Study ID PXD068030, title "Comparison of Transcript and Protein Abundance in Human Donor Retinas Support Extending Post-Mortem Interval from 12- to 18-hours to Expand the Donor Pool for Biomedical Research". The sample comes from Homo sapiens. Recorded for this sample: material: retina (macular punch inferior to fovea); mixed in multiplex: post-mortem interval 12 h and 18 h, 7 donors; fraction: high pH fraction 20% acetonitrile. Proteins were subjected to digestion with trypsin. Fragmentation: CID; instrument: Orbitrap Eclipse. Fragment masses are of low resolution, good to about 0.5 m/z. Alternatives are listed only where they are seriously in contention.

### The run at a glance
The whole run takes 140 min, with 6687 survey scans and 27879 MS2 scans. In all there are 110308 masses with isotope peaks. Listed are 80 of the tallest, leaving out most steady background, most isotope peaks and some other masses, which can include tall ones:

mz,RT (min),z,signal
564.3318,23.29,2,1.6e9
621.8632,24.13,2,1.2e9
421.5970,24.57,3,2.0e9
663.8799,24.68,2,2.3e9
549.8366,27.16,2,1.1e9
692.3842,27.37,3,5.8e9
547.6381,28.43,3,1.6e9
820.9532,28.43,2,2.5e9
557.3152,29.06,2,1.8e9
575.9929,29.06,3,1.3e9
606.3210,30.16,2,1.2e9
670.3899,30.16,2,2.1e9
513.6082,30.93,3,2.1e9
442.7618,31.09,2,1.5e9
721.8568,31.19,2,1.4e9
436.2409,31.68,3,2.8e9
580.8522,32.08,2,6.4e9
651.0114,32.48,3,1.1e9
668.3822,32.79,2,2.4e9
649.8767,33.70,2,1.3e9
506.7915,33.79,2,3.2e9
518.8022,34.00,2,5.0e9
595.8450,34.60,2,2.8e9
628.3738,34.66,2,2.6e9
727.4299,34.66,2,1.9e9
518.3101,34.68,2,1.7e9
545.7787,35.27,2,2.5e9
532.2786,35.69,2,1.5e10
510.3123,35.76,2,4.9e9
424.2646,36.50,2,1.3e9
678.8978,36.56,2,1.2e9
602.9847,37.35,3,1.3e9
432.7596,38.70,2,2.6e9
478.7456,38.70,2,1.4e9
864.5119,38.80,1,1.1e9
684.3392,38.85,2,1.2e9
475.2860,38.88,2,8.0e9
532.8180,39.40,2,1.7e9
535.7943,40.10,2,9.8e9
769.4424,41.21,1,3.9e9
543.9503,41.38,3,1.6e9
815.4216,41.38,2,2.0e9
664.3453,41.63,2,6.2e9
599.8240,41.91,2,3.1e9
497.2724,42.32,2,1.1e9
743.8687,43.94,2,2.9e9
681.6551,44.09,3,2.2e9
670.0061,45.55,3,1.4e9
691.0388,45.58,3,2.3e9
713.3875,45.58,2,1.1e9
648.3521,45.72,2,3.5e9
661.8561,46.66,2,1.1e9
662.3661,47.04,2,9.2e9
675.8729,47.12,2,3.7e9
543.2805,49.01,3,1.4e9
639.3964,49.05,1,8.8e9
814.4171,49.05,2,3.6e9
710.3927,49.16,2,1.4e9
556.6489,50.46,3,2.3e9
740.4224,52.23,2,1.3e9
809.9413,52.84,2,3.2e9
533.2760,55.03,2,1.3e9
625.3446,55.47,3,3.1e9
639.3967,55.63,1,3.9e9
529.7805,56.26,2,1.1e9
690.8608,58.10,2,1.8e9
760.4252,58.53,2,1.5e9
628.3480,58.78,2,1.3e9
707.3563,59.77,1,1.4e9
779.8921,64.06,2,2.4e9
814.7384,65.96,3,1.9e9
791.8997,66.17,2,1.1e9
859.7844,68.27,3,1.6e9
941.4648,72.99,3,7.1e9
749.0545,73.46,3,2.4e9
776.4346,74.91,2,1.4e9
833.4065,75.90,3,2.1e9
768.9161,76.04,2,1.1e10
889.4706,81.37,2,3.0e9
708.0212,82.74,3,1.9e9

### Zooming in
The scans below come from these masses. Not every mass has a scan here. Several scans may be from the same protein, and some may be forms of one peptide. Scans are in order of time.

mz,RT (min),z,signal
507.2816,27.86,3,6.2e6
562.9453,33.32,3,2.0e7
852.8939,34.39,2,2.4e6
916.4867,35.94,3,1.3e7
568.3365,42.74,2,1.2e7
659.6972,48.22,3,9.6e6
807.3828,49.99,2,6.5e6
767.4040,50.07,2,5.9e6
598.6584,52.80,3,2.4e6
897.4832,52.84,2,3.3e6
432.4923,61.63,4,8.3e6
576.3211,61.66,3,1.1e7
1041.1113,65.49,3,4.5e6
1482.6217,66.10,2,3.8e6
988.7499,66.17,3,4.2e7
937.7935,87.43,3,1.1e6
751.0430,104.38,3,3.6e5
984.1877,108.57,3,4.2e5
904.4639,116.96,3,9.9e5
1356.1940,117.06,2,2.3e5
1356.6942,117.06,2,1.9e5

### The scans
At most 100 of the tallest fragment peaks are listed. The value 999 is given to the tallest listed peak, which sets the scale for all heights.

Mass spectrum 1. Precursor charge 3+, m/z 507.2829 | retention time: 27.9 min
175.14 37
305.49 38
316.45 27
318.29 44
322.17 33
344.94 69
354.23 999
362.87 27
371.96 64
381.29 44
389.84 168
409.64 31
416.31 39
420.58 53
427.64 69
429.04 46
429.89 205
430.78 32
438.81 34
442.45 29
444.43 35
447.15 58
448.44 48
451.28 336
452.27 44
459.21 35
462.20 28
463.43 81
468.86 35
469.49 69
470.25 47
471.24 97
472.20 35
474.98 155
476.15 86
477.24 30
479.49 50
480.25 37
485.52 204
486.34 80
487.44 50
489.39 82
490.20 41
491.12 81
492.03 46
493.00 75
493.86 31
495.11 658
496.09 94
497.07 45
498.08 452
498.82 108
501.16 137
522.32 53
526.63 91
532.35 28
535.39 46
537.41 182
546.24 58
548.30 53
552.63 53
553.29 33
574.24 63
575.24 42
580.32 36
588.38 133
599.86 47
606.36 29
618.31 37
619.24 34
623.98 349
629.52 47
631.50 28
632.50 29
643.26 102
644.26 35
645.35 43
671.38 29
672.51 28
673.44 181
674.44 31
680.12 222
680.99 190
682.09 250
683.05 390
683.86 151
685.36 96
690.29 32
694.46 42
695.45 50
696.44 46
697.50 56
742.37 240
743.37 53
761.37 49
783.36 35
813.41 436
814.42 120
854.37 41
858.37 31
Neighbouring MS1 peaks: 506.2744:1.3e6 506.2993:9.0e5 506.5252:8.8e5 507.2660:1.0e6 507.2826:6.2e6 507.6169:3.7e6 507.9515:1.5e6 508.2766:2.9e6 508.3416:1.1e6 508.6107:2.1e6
Best match: [+304.2071]-RMDAPASAAAVR - 99%
Protein: Aflatoxin B1 aldehyde reductase member 2 (AKR7A2, O43488)
Peak identities: 175.14 y1, 354.23 b3 2+, 389.84 b4 2+, 416.31 y4, 588.38 b9 2+, 623.98 b10 2+, 645.35 y7, 673.44 b11 2+, 742.37 y8, 743.37 y8 isotope, 813.41 y9, 814.42 y9 isotope

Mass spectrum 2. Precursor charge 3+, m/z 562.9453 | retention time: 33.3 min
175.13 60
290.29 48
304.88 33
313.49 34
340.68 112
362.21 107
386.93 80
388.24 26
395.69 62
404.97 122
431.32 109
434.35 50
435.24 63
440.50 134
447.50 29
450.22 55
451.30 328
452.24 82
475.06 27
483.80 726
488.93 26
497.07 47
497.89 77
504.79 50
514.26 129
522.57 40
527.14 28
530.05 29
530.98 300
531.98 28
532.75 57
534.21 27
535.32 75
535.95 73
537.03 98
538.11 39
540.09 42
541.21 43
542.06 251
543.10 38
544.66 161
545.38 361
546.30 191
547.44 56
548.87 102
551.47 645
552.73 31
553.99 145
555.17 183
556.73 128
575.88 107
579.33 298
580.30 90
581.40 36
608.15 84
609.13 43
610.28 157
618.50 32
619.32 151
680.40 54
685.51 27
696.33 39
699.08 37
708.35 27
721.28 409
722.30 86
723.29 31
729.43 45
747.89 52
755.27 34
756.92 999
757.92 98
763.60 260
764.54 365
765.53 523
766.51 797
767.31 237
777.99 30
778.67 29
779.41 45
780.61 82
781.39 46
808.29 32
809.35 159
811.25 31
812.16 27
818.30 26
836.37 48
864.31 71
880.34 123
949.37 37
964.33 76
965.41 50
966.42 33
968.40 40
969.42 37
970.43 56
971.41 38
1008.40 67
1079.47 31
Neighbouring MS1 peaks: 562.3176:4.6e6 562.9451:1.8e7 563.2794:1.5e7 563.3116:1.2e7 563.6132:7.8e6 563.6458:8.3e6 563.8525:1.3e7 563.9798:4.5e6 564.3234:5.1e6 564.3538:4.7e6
Best match: [+304.2071]-FRDQDLASC[+57.0215]DR - 99%
Protein: Putative RNA-binding protein Luc7-like 2 (LUC7L2, Q9Y383)
Peak identities: 175.13 y1, 290.29 y2, 362.21 b3 2+, 450.22 y3, 483.80 b5 2+, 537.03 y4, 538.11 y4 isotope, 575.88 b7 2+, 608.15 y5, 609.13 y5 isotope, 619.32 b8 2+, 721.28 y6, 722.30 y6 isotope, 756.92 b10 2+, 836.37 y7, 964.33 y8, 965.41 y8 isotope

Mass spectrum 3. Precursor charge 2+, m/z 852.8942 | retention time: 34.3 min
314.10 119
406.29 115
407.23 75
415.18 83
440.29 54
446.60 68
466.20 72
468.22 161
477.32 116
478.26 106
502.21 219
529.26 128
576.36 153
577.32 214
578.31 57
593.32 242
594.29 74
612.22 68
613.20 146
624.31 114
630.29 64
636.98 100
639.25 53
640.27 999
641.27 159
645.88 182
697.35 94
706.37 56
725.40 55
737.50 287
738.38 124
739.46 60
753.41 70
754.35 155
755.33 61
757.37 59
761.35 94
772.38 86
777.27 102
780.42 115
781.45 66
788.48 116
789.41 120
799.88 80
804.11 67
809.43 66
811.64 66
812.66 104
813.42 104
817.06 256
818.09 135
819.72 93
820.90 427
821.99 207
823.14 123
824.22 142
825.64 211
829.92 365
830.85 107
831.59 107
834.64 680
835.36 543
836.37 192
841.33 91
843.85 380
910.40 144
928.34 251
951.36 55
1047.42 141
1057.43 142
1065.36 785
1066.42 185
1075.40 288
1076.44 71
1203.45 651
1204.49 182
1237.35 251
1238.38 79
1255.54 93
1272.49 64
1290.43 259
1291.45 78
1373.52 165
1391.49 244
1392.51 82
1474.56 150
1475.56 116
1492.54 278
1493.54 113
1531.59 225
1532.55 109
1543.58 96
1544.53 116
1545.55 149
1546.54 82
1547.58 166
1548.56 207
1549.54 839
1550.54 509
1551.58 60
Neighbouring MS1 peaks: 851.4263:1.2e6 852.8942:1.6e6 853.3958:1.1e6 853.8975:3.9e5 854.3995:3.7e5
Best match: [+304.2071]-YGDGGSSFQSTTGH - 99%
Protein: Heterogeneous nuclear ribonucleoprotein H2 (HNRNPH2, P55795)
Peak identities: 314.10 y3, 415.18 y4, 440.29 a1, 468.22 b1, 502.21 y5, 613.20 y6-NH3, 630.29 y6, 640.27 b3, 641.27 b3 isotope, 697.35 b4, 754.35 b5, 755.33 b5 isotope, 777.27 y7, 841.33 b6, 843.85 p-H2O 2+, 910.40 b7-H2O, 928.34 b7, 951.36 y9, 1047.42 a8 or y11-H2O, 1057.43 b8-H2O, 1065.36 y11, 1066.42 y11 isotope, 1075.40 b8, 1076.44 b8 isotope, 1203.45 b9, 1204.49 b9 isotope, 1237.35 y13, 1238.38 y13 isotope, 1272.49 b10-H2O, 1290.43 b10, 1291.45 b10 isotope, 1373.52 b11-H2O, 1391.49 b11, 1392.51 b11 isotope, 1474.56 b12-H2O, 1492.54 b12, 1493.54 b12 isotope, 1531.59 b13-H2O, 1549.54 b13, 1550.54 b13 isotope

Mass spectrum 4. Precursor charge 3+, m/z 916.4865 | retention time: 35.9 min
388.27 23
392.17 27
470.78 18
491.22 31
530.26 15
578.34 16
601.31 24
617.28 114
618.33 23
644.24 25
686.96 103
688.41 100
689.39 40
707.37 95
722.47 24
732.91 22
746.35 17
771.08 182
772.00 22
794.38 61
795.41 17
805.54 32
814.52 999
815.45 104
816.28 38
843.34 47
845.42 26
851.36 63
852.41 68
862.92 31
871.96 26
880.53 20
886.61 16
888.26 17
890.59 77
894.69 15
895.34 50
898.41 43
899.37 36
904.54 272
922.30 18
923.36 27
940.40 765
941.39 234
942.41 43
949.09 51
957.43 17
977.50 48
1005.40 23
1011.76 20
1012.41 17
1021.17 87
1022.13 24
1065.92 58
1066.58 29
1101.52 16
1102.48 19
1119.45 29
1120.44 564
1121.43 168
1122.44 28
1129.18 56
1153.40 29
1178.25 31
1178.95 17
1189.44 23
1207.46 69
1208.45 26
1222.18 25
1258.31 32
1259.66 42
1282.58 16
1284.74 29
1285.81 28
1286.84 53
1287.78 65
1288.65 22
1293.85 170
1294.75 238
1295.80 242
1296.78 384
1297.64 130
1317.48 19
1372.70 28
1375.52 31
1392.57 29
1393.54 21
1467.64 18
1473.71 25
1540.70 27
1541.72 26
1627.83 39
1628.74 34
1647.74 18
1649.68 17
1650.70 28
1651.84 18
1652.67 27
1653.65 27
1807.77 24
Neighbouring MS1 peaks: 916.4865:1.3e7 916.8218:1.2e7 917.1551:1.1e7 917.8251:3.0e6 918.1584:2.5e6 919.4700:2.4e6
Best match: [+304.2071]-SVSESGPGDSPAK[+304.2071]PPEGSAGVAR - 99%
Protein: Caskin-1 (CASKIN1, Q8WXD9)
Peak identities: 392.17 b1, 491.22 b2, 617.28 y7, 618.33 y7 isotope, 686.96 y11 2+, 688.41 b12 2+, 707.37 b4, 722.47 y12 2+, 746.35 y8, 771.08 y13 2+, 794.38 b5, 795.41 b5 isotope, 814.52 y14 2+, 843.34 y9, 851.36 b6, 871.96 y15 2+, 904.54 b13 2+, 923.36 y10-NH3, 940.40 y10, 941.39 y10 isotope, 949.09 y17 2+, 1005.40 b8, 1021.17 y19 2+, 1065.92 b16 2+, 1120.44 b9, 1121.43 b9 isotope, 1189.44 b10-H2O, 1207.46 b10, 1208.45 b10 isotope, 1372.70 y11, 1375.52 b12, 1627.83 y14, 1628.74 y14 isotope

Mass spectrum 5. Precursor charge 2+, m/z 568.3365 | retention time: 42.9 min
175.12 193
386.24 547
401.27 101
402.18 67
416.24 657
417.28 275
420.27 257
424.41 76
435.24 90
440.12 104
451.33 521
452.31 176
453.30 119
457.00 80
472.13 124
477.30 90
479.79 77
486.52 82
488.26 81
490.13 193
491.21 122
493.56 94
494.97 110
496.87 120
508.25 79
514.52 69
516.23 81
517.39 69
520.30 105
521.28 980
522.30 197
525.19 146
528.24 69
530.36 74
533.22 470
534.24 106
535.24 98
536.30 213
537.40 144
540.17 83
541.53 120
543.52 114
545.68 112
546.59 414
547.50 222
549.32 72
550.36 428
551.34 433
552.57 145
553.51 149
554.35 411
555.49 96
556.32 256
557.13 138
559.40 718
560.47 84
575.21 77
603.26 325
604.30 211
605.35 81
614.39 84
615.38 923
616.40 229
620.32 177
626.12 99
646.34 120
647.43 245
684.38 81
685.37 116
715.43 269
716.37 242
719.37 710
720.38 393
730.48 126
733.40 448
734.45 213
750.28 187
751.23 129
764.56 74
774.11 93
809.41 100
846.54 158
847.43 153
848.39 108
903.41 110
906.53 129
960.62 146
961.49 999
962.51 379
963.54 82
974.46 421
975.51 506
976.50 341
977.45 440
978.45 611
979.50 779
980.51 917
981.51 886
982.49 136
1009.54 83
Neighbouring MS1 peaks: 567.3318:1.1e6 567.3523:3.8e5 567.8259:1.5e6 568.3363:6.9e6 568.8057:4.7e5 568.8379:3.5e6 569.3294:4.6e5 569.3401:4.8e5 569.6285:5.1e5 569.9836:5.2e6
Best match: [+304.2071]-DLLSDLR - 60% / [+304.2071]-TDVILDR - 20%
The evidence is split between these peptides.
Protein: AP-5 complex subunit beta-1 (AP5B1, Q2VPB7), if the peptide is right
Peak identities (best match): 175.12 y1, 420.27 b1, 490.13 y4, 533.22 b2, 534.24 b2 isotope, 559.40 p-H2O 2+, 603.26 y5, 646.34 b3, 715.43 b4-H2O, 733.40 b4, 734.45 b4 isotope, 961.49 b6, 962.51 b6 isotope

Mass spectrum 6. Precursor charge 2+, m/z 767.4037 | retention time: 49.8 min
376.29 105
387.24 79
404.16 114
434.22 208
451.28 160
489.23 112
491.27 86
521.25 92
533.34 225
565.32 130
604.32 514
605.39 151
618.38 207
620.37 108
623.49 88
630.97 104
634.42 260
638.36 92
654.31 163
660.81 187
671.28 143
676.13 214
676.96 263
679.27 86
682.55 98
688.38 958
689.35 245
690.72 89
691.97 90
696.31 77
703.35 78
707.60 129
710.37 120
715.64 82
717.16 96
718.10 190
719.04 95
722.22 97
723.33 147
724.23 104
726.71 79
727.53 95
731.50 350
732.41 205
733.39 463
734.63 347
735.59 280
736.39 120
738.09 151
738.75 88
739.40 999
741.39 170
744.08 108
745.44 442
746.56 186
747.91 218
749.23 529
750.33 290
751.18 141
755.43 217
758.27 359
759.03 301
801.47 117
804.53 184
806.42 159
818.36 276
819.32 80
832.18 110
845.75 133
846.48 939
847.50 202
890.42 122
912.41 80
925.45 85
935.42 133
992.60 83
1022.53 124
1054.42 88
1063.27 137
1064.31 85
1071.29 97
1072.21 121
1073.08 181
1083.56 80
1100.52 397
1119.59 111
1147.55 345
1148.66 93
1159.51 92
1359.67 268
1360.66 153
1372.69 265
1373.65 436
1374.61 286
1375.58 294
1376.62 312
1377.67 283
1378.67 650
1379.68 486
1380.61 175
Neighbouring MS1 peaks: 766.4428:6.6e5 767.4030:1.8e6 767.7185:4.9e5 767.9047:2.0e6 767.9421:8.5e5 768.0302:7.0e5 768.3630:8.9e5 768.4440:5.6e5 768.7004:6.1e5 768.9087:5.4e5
Best match: [+304.2071]-EGNQIPGFPDR - 99%
Protein: Rab-like protein 3 (RABL3, Q5HYI8)
Peak identities: 387.24 y3, 434.22 b1, 491.27 b2, 671.28 y6-NH3, 688.38 y6, 689.35 y6 isotope, 733.39 b4, 758.27 p-H2O 2+, 801.47 y7, 846.48 b5, 847.50 b5 isotope, 912.41 y8-NH3, 925.45 b6-H2O, 1083.56 y10-NH3, 1100.52 y10, 1147.55 b8, 1148.66 b8 isotope, 1359.67 b10, 1360.66 b10 isotope

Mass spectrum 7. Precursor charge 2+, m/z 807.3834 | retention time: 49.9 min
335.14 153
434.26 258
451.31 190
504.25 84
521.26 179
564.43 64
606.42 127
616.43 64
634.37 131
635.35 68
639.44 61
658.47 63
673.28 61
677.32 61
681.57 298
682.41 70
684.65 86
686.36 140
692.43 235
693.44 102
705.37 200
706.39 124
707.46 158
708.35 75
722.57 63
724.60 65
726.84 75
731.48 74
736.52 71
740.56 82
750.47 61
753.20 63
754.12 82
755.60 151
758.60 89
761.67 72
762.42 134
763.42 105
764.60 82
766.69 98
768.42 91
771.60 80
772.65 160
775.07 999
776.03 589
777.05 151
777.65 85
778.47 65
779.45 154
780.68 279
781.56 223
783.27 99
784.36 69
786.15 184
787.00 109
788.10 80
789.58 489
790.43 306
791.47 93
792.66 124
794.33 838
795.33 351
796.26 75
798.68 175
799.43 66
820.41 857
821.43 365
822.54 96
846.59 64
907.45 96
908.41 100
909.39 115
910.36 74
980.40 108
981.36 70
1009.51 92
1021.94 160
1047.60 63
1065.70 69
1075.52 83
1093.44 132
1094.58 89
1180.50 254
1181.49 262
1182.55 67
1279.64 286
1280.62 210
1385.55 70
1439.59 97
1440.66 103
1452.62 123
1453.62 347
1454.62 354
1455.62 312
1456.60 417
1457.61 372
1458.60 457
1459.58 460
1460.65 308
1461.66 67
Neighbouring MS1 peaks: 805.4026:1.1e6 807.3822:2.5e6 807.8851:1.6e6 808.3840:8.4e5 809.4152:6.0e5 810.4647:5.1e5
Best match: [+304.2071]-ESLADSWGEC[+57.0215]R - 99%
Protein: Clusterin-like protein 1 (CLUL1, Q15846)
Peak identities: 335.14 y2, 434.26 b1, 504.25 y4-NH3 or b2-NH3, 521.26 y4 or b2, 606.42 a3, 616.43 b3-H2O, 634.37 b3, 635.35 b3 isotope, 677.32 a4, 705.37 b4, 794.33 y6, 795.33 y6 isotope, 820.41 b5, 821.43 b5 isotope, 907.45 b6, 909.39 y7, 910.36 y7 isotope, 980.40 y8, 981.36 y8 isotope, 1075.52 b7-H2O, 1093.44 y9, 1094.58 y9 isotope, 1180.50 y10, 1279.64 b9, 1280.62 b9 isotope, 1439.59 b10, 1440.66 b10 isotope

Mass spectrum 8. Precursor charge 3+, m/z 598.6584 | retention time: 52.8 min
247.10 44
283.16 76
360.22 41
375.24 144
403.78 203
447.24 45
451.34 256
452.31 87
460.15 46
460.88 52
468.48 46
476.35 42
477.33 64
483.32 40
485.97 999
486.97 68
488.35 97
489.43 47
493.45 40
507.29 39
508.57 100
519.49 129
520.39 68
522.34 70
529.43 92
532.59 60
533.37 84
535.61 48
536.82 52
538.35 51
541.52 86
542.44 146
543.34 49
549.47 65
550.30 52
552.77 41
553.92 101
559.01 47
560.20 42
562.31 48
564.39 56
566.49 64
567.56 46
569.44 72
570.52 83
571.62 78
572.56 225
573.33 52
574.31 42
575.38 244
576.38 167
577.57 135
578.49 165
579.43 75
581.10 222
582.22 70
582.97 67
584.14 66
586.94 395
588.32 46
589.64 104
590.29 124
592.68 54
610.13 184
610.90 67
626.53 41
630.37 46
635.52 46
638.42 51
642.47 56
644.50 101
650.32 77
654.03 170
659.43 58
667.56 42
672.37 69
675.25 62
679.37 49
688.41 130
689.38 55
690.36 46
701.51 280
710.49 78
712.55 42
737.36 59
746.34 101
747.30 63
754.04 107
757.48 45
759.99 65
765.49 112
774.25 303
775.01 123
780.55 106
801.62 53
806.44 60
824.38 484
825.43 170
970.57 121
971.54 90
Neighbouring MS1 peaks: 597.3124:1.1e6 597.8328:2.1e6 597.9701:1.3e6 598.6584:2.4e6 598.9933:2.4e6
Best match: [+304.2071]-ESESSPGQLSISLR - 99%
Protein: Tyrosine-protein kinase ABL2 (ABL2, P42684)
Peak identities: 375.24 y3, 485.97 y9 2+, 488.35 y4, 529.43 y10 2+, 553.92 b8 2+, 575.38 y5, 650.32 b3, 654.03 b10 2+, 688.41 y6, 689.38 y6 isotope, 701.51 b11-H2O 2+, 737.36 b4, 754.04 b12 2+, 824.38 b5, 825.43 b5 isotope, 970.57 y9, 971.54 y9 isotope

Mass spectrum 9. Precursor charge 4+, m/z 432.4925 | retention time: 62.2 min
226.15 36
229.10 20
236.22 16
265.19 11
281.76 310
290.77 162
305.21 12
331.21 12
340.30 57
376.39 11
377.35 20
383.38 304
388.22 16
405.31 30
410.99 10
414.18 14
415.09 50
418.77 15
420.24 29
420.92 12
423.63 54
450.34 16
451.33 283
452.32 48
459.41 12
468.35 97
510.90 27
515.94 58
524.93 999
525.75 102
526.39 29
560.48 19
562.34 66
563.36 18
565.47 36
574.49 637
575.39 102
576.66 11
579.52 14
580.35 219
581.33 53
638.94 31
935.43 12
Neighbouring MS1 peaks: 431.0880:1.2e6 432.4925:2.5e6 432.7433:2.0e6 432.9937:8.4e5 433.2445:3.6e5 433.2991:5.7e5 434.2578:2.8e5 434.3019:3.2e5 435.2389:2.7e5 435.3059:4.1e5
Best match: EHHFEAIALVEK[+304.2071] - 99%
Protein: Aflatoxin B1 aldehyde reductase member 2 (AKR7A2, O43488)
Peak identities: 226.15 y1 2+, 290.77 y2 2+, 340.30 y3 2+, 383.38 b10 3+, 451.33 y1, 452.32 y1 isotope, 468.35 b8 2+, 562.34 y2-H2O, 563.36 y2-H2O isotope, 565.47 b10-H2O 2+, 574.49 b10 2+, 580.35 y2, 581.33 y2 isotope, 638.94 b11 2+

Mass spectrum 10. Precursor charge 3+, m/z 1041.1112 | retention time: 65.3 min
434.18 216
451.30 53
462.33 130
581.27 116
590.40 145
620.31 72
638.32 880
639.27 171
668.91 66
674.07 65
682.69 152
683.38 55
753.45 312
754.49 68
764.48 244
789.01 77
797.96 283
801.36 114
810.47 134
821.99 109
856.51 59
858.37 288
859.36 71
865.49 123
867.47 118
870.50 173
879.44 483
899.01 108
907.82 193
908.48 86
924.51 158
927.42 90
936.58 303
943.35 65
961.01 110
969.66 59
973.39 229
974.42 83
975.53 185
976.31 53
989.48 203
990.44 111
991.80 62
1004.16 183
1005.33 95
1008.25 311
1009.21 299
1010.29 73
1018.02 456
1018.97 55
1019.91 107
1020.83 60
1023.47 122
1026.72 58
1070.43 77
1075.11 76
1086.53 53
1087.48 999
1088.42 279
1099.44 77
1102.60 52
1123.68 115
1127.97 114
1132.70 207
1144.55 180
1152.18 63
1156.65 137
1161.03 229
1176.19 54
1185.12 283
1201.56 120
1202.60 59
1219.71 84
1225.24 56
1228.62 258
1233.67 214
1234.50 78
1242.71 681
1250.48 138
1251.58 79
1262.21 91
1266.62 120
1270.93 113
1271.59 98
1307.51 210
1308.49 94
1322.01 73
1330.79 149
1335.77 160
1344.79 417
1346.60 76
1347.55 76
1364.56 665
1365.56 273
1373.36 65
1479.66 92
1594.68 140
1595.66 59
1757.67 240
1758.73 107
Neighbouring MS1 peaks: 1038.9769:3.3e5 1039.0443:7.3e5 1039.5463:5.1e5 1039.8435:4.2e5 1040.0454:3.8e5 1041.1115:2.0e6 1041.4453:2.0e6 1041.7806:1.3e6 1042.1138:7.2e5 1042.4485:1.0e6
Best match: [+304.2071]-R[+0.9840]GAYGGGYGGYDDYGGYNDGYGFGSDR - 90%
Protein: Heterogeneous nuclear ribonucleoprotein H2 (HNRNPH2, P55795)
Peak identities: 434.18 y4, 462.33 b1, 581.27 y5, 590.40 b3, 620.31 y6-H2O, 638.32 y6, 639.27 y6 isotope, 682.69 y13 2+ or b11 2+, 753.45 b4, 754.49 b4 isotope, 764.48 y14 2+, 789.01 b13-H2O 2+, 797.96 b13 2+, 801.36 y7, 810.47 b5, 821.99 y15 2+, 858.37 y8, 859.36 y8 isotope, 867.47 b6, 870.50 b14-H2O 2+ or y16-H2O 2+, 879.44 y16 2+ or b14 2+, 899.01 b15-H2O 2+, 907.82 b15 2+, 924.51 b7, 927.42 b16-H2O 2+, 936.58 b16 2+, 961.01 y17 2+, 973.39 y9, 974.42 y9 isotope, 989.48 y18 2+, 1018.02 y19 2+ or b17 2+, 1075.11 b18 2+, 1087.48 y10, 1088.42 y10 isotope, 1099.44 y20 2+, 1123.68 b19-H2O 2+, 1127.97 y21 2+, 1132.70 b19 2+, 1144.55 b9, 1156.65 y22 2+, 1161.03 b20 2+, 1185.12 y23 2+, 1201.56 b10, 1202.60 b10 isotope, 1233.67 b21-H2O 2+, 1242.71 b21 2+, 1250.48 y11, 1251.58 y11 isotope, 1262.21 b22-H2O 2+, 1266.62 y24 2+, 1270.93 b22 2+, 1307.51 y12, 1308.49 y12 isotope, 1330.79 y26 2+, 1335.77 b23-H2O 2+, 1344.79 b23 2+, 1364.56 y13, 1365.56 y13 isotope, 1373.36 b24 2+, 1479.66 b12, 1594.68 b13, 1595.66 b13 isotope, 1757.67 y16 or b14

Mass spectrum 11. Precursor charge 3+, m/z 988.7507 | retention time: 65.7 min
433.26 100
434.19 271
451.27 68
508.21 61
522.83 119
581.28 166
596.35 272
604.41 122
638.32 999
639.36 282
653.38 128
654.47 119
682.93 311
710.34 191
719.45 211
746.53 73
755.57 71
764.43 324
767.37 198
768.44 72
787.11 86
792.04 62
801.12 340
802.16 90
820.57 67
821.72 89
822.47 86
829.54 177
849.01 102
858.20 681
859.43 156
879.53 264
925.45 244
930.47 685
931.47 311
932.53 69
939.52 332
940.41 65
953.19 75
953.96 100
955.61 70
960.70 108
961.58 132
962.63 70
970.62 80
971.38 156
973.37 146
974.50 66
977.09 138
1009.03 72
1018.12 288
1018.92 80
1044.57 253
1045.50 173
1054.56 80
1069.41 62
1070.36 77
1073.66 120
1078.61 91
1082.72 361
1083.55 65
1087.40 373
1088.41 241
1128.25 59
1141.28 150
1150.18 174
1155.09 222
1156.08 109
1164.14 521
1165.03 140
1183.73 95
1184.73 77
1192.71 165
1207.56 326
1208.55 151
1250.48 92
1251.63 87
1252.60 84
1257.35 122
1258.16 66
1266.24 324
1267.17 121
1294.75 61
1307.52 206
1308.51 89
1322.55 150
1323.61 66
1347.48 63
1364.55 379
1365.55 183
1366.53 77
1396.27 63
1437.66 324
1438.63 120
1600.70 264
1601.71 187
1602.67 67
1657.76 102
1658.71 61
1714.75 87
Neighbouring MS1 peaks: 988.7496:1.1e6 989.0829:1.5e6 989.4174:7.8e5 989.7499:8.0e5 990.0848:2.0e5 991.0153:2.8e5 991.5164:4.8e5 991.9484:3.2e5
Compared with scan 10, the neutral mass is about 157.08 Da lighter. The peaks in common include that scan's y6, y9, y10, y11, y12, y13, y14 2+ and y15 2+. Shifted by that mass: scan 10's b3 to 433.26 (b2 here), b4 to 596.35 (b3 here), b5 to 653.38 (b4 here), b6 to 710.34 (b5 here), b7 to 767.37 (b6 here).
Best match: [+304.2071]-GAYGGGYGGYDDYGGYNDGYGFGSDR - 99%
Protein: Heterogeneous nuclear ribonucleoprotein H2 (HNRNPH2, P55795)
Peak identities: 433.26 b2, 434.19 y4, 581.28 y5, 596.35 b3, 638.32 y6, 639.36 y6 isotope, 653.38 b4, 682.93 y13 2+, 710.34 b5, 764.43 y14 2+, 767.37 b6, 768.44 b6 isotope, 792.04 b13-H2O 2+, 801.12 b13 2+, 820.57 b14-H2O 2+, 821.72 y15 2+, 829.54 b14 2+, 849.01 b15-H2O 2+, 858.20 b15 2+ or y8, 879.53 y16 2+, 930.47 b7, 931.47 b7 isotope, 939.52 b16 2+, 973.37 y9, 974.50 y9 isotope, 1009.03 y19-H2O 2+, 1018.12 y19 2+, 1044.57 b9, 1045.50 b9 isotope, 1069.41 y10-H2O, 1070.36 y10-NH3, 1073.66 b19-H2O 2+, 1082.72 b19 2+, 1087.40 y10, 1088.41 y10 isotope, 1155.09 b20-H2O 2+, 1164.14 b20 2+, 1183.73 b21-H2O 2+, 1192.71 b21 2+, 1207.56 b10, 1208.55 b10 isotope, 1250.48 y11, 1251.63 y11 isotope, 1266.24 b22 2+, 1307.52 y12, 1308.51 y12 isotope, 1322.55 b11, 1323.61 b11 isotope, 1347.48 y13-NH3, 1364.55 y13, 1365.55 y13 isotope, 1437.66 b12, 1438.63 b12 isotope, 1600.70 b13, 1601.71 b13 isotope, 1657.76 b14, 1658.71 b14 isotope, 1714.75 b15

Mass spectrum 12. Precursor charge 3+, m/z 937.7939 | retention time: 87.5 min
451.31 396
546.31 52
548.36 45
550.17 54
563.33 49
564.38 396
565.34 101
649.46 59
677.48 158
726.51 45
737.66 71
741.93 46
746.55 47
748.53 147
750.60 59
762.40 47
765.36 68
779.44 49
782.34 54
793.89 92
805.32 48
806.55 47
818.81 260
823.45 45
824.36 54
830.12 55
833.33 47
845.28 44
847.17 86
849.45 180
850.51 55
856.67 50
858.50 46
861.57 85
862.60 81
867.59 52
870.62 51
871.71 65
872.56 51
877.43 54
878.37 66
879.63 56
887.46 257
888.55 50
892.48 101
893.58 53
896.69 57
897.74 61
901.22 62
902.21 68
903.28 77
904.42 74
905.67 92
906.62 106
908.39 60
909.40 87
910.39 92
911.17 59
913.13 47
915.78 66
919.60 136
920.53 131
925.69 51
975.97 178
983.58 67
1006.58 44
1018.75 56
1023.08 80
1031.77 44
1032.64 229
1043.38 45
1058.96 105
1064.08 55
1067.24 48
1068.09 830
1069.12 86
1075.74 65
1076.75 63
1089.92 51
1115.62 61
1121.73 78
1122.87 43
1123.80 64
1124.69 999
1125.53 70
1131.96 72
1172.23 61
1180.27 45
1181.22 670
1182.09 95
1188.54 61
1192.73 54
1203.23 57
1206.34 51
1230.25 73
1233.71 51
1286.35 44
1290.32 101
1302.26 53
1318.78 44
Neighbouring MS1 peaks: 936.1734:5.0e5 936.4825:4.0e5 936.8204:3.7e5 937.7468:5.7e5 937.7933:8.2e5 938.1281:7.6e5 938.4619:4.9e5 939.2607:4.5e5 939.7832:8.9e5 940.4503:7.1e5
Best match: [+304.2071]-QSETVDQNS[+79.9663]DSDEMLAILK[+304.2071] - 50% / [+304.2071]-QSETVDQNSDS[+79.9663]DEMLAILK[+304.2071] - 40%
The doubt is over which residue is modified.
Protein: Transcriptional regulator ATRX (ATRX, P46100)
Peak identities (best match): 451.31 y1, 564.38 y2, 565.34 y2 isotope, 677.48 y3, 748.53 y4, 849.45 b5, 850.51 b5 isotope, 861.57 y5, 910.39 b13 2+, 975.97 b14 2+, 1032.64 b15 2+, 1058.96 b16-H2O 2+, 1068.09 b16 2+, 1121.73 y7, 1122.87 y7 isotope, 1124.69 b17 2+, 1181.22 b18 2+, 1188.54 b8-H2O

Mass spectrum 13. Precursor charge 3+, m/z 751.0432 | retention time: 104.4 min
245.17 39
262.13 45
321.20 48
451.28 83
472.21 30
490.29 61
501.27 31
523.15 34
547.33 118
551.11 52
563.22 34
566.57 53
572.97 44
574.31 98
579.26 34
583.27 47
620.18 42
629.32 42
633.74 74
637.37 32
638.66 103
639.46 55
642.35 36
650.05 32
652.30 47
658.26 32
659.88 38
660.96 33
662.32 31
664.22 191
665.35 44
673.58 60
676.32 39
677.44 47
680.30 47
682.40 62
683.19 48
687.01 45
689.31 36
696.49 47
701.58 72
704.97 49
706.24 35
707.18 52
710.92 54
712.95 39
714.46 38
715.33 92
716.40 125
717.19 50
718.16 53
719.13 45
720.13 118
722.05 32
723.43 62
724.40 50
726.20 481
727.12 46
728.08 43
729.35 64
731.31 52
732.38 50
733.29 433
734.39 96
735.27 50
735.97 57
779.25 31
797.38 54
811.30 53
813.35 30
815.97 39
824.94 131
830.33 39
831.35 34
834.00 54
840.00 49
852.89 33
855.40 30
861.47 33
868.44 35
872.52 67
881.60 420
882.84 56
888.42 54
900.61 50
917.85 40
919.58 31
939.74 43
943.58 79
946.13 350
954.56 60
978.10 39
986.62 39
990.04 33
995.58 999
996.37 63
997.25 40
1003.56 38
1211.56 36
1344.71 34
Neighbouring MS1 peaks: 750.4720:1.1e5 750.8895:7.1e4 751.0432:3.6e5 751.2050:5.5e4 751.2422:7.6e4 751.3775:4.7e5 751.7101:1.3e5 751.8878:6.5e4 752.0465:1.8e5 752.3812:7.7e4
Best match: [+304.2071]-ELPADLGM[+15.9949]ESGDLIEVWG - 90%
Protein: NFATC2-interacting protein (NFATC2IP, Q8NCF5)
Peak identities: 262.13 y2, 490.29 y4, 547.33 b2, 574.31 b8 2+, 638.66 b9 2+, 715.33 b4, 716.40 y6, 824.94 b13 2+, 881.60 b14 2+, 888.42 y8, 943.58 b6, 946.13 b15 2+, 995.58 b16 2+

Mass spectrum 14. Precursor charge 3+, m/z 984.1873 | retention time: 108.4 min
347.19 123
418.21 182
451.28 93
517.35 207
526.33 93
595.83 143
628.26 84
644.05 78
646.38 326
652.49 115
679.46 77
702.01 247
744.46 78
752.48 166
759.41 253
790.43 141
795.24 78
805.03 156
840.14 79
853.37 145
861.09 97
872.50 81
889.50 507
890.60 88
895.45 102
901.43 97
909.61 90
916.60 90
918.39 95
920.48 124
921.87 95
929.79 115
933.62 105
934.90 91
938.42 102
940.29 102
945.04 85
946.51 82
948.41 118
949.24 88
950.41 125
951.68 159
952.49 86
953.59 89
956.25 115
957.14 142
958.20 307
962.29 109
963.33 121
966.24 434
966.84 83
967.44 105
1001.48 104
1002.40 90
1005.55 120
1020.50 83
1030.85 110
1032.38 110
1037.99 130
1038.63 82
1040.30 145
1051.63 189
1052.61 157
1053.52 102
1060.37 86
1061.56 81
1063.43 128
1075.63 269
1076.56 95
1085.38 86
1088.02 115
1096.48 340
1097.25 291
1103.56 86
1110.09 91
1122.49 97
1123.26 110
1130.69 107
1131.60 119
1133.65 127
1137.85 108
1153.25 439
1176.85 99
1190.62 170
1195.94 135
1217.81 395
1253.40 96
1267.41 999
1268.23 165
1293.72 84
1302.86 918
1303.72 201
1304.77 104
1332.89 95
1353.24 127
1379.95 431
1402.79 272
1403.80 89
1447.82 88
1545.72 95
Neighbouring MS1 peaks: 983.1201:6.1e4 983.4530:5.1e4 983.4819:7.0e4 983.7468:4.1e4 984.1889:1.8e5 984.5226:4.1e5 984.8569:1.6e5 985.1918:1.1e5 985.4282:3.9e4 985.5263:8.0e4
Best match: [+304.2071]-GTLDVVSVDLVTDSDEEILEVATAR - 99%
Protein: NFATC2-interacting protein (NFATC2IP, Q8NCF5)
Peak identities: 347.19 y3, 418.21 y4, 517.35 y5, 646.38 y6, 752.48 b12 2+, 759.41 y7, 790.43 b5, 853.37 b14 2+, 872.50 y8, 889.50 b6, 890.60 b6 isotope, 938.42 y17 2+, 1001.48 y9, 1040.30 b17 2+, 1075.63 b8, 1076.56 b8 isotope, 1096.48 b18 2+, 1130.69 y21 2+ or y10, 1153.25 b19 2+, 1190.62 b9, 1217.81 b20 2+, 1267.41 b21 2+, 1302.86 b22 2+, 1353.24 b23 2+, 1379.95 b24-H2O 2+, 1402.79 b11, 1403.80 b11 isotope

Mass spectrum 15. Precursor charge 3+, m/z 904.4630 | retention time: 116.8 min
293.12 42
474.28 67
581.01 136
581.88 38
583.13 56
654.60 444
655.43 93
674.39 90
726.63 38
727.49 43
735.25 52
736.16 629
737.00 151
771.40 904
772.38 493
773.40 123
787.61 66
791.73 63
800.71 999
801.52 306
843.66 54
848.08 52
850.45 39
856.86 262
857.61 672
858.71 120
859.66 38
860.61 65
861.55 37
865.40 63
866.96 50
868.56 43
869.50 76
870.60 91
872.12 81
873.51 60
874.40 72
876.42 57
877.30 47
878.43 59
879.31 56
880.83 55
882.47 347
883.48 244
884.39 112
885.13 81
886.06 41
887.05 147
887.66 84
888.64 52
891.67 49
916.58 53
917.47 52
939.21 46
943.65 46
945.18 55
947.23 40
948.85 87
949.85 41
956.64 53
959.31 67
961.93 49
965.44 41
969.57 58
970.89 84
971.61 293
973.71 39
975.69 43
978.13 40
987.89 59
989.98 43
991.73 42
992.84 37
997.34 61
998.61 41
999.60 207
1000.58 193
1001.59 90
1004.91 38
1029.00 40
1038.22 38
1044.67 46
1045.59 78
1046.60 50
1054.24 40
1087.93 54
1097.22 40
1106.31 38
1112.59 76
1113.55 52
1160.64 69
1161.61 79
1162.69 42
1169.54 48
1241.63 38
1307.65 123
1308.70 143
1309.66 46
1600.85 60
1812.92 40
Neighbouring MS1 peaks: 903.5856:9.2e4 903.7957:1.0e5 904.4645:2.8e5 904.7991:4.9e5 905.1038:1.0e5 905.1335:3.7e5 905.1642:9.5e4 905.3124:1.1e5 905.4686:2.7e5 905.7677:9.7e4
Best match: [+304.2071]-LQQLEEDFYELVEPAEVAER - 99%
Protein: E3 ubiquitin-protein ligase Jade-2 (JADE2, Q9NQC1)
Peak identities: 474.28 y4, 581.01 b7 2+, 654.60 b8 2+, 674.39 y6 or b3, 736.16 b9 2+, 771.40 y7, 772.38 y7 isotope, 787.61 b4, 800.71 b10 2+, 856.86 b11 2+, 882.47 y8-H2O, 883.48 y8-H2O isotope, 916.58 b5, 970.89 b13 2+, 999.60 y9, 1045.59 b6, 1046.60 b6 isotope, 1112.59 y10, 1113.55 y10 isotope, 1160.64 b7, 1241.63 y11, 1307.65 b8

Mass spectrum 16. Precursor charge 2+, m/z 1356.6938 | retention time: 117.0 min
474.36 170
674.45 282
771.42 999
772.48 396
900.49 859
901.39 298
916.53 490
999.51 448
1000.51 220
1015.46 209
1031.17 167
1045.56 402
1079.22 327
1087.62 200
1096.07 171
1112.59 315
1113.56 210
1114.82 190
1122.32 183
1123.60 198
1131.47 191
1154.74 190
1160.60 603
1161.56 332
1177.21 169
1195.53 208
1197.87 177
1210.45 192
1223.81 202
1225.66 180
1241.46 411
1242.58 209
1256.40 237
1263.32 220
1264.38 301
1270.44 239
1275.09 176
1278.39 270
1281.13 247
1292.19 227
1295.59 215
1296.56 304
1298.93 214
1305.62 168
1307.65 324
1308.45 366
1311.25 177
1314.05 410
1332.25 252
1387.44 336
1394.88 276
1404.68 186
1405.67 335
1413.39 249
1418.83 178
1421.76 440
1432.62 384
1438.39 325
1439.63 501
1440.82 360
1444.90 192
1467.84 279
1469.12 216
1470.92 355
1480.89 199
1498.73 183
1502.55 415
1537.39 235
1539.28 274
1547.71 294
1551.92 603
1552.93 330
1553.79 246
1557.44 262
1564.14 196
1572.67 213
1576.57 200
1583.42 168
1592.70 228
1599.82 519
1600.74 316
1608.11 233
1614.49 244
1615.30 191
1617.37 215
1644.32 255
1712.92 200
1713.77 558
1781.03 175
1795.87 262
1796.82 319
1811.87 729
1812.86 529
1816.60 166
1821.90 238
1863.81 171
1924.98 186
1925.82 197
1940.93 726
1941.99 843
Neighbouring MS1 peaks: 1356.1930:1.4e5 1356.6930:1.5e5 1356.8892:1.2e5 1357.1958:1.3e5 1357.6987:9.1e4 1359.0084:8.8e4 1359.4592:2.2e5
Best match: [+304.2071]-LQQLEEDFYELVEPAEVAER selected as M+1 - 99%
Protein: E3 ubiquitin-protein ligase Jade-2 (JADE2, Q9NQC1)
Peak identities: 474.36 y4, 674.45 b3, 771.42 y7, 772.48 y7 isotope, 900.49 y8, 901.39 y8 isotope, 916.53 b5, 999.51 y9, 1000.51 y9 isotope, 1045.56 b6, 1112.59 y10, 1113.56 y10 isotope, 1160.60 b7, 1161.56 b7 isotope, 1241.46 y11, 1242.58 y11 isotope, 1307.65 b8, 1404.68 y12, 1551.92 y13, 1552.93 y13 isotope, 1599.82 b10, 1600.74 b10 isotope, 1712.92 b11, 1795.87 y15, 1796.82 y15 isotope, 1811.87 b12, 1812.86 b12 isotope, 1924.98 y16, 1925.82 y16 isotope, 1940.93 b13, 1941.99 b13 isotope

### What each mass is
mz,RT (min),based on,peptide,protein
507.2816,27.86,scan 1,[+304.2071]-RMDAPASAAAVR,AKR7A2
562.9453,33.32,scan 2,[+304.2071]-FRDQDLASC[+57.0215]DR,LUC7L2
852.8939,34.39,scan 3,[+304.2071]-YGDGGSSFQSTTGH,HNRNPH2
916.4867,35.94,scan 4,[+304.2071]-SVSESGPGDSPAK[+304.2071]PPEGSAGVAR,CASKIN1
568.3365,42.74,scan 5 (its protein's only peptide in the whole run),[+304.2071]-DLLSDLR (uncertain),"AP5B1, if the peptide is right (rests on one peptide)"
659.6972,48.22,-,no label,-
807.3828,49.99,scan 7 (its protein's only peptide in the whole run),[+304.2071]-ESLADSWGEC[+57.0215]R,CLUL1 (rests on one peptide)
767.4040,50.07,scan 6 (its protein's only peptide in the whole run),[+304.2071]-EGNQIPGFPDR,RABL3 (rests on one peptide)
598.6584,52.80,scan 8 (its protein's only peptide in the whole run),[+304.2071]-ESESSPGQLSISLR,ABL2 (rests on one peptide)
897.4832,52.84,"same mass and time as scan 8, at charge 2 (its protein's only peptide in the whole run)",[+304.2071]-ESESSPGQLSISLR,ABL2 (rests on one peptide)
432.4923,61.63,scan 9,EHHFEAIALVEK[+304.2071],AKR7A2
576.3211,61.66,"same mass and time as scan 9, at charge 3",EHHFEAIALVEK[+304.2071],AKR7A2
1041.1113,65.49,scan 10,[+304.2071]-R[+0.9840]GAYGGGYGGYDDYGGYNDGYGFGSDR,HNRNPH2
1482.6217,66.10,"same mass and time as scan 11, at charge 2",[+304.2071]-GAYGGGYGGYDDYGGYNDGYGFGSDR,HNRNPH2
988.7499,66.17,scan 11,[+304.2071]-GAYGGGYGGYDDYGGYNDGYGFGSDR,HNRNPH2
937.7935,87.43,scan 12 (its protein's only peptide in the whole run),[+304.2071]-QSETVDQNS[+79.9663]DSDEMLAILK[+304.2071] (site uncertain),ATRX (rests on one peptide)
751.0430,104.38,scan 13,[+304.2071]-ELPADLGM[+15.9949]ESGDLIEVWG,NFATC2IP
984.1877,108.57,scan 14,[+304.2071]-GTLDVVSVDLVTDSDEEILEVATAR,NFATC2IP
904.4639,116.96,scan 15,[+304.2071]-LQQLEEDFYELVEPAEVAER,JADE2
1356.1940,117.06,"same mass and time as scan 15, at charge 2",[+304.2071]-LQQLEEDFYELVEPAEVAER,JADE2
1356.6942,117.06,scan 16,[+304.2071]-LQQLEEDFYELVEPAEVAER selected as M+1,JADE2

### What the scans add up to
- Scans 1 and 9: 2 peptides of Aflatoxin B1 aldehyde reductase member 2 (AKR7A2, O43488). These scans cover residues 50-61 and 267-278 of its 359 residues.
- Scans 3, 10 and 11: 3 peptides of Heterogeneous nuclear ribonucleoprotein H2 (HNRNPH2, P55795). These scans cover residues 233-259 and 276-289 of its 449 residues.
- Scans 13 and 14: 2 peptides of NFATC2-interacting protein (NFATC2IP, Q8NCF5). These scans cover residues 41-65 and 402-419 of its 419 residues.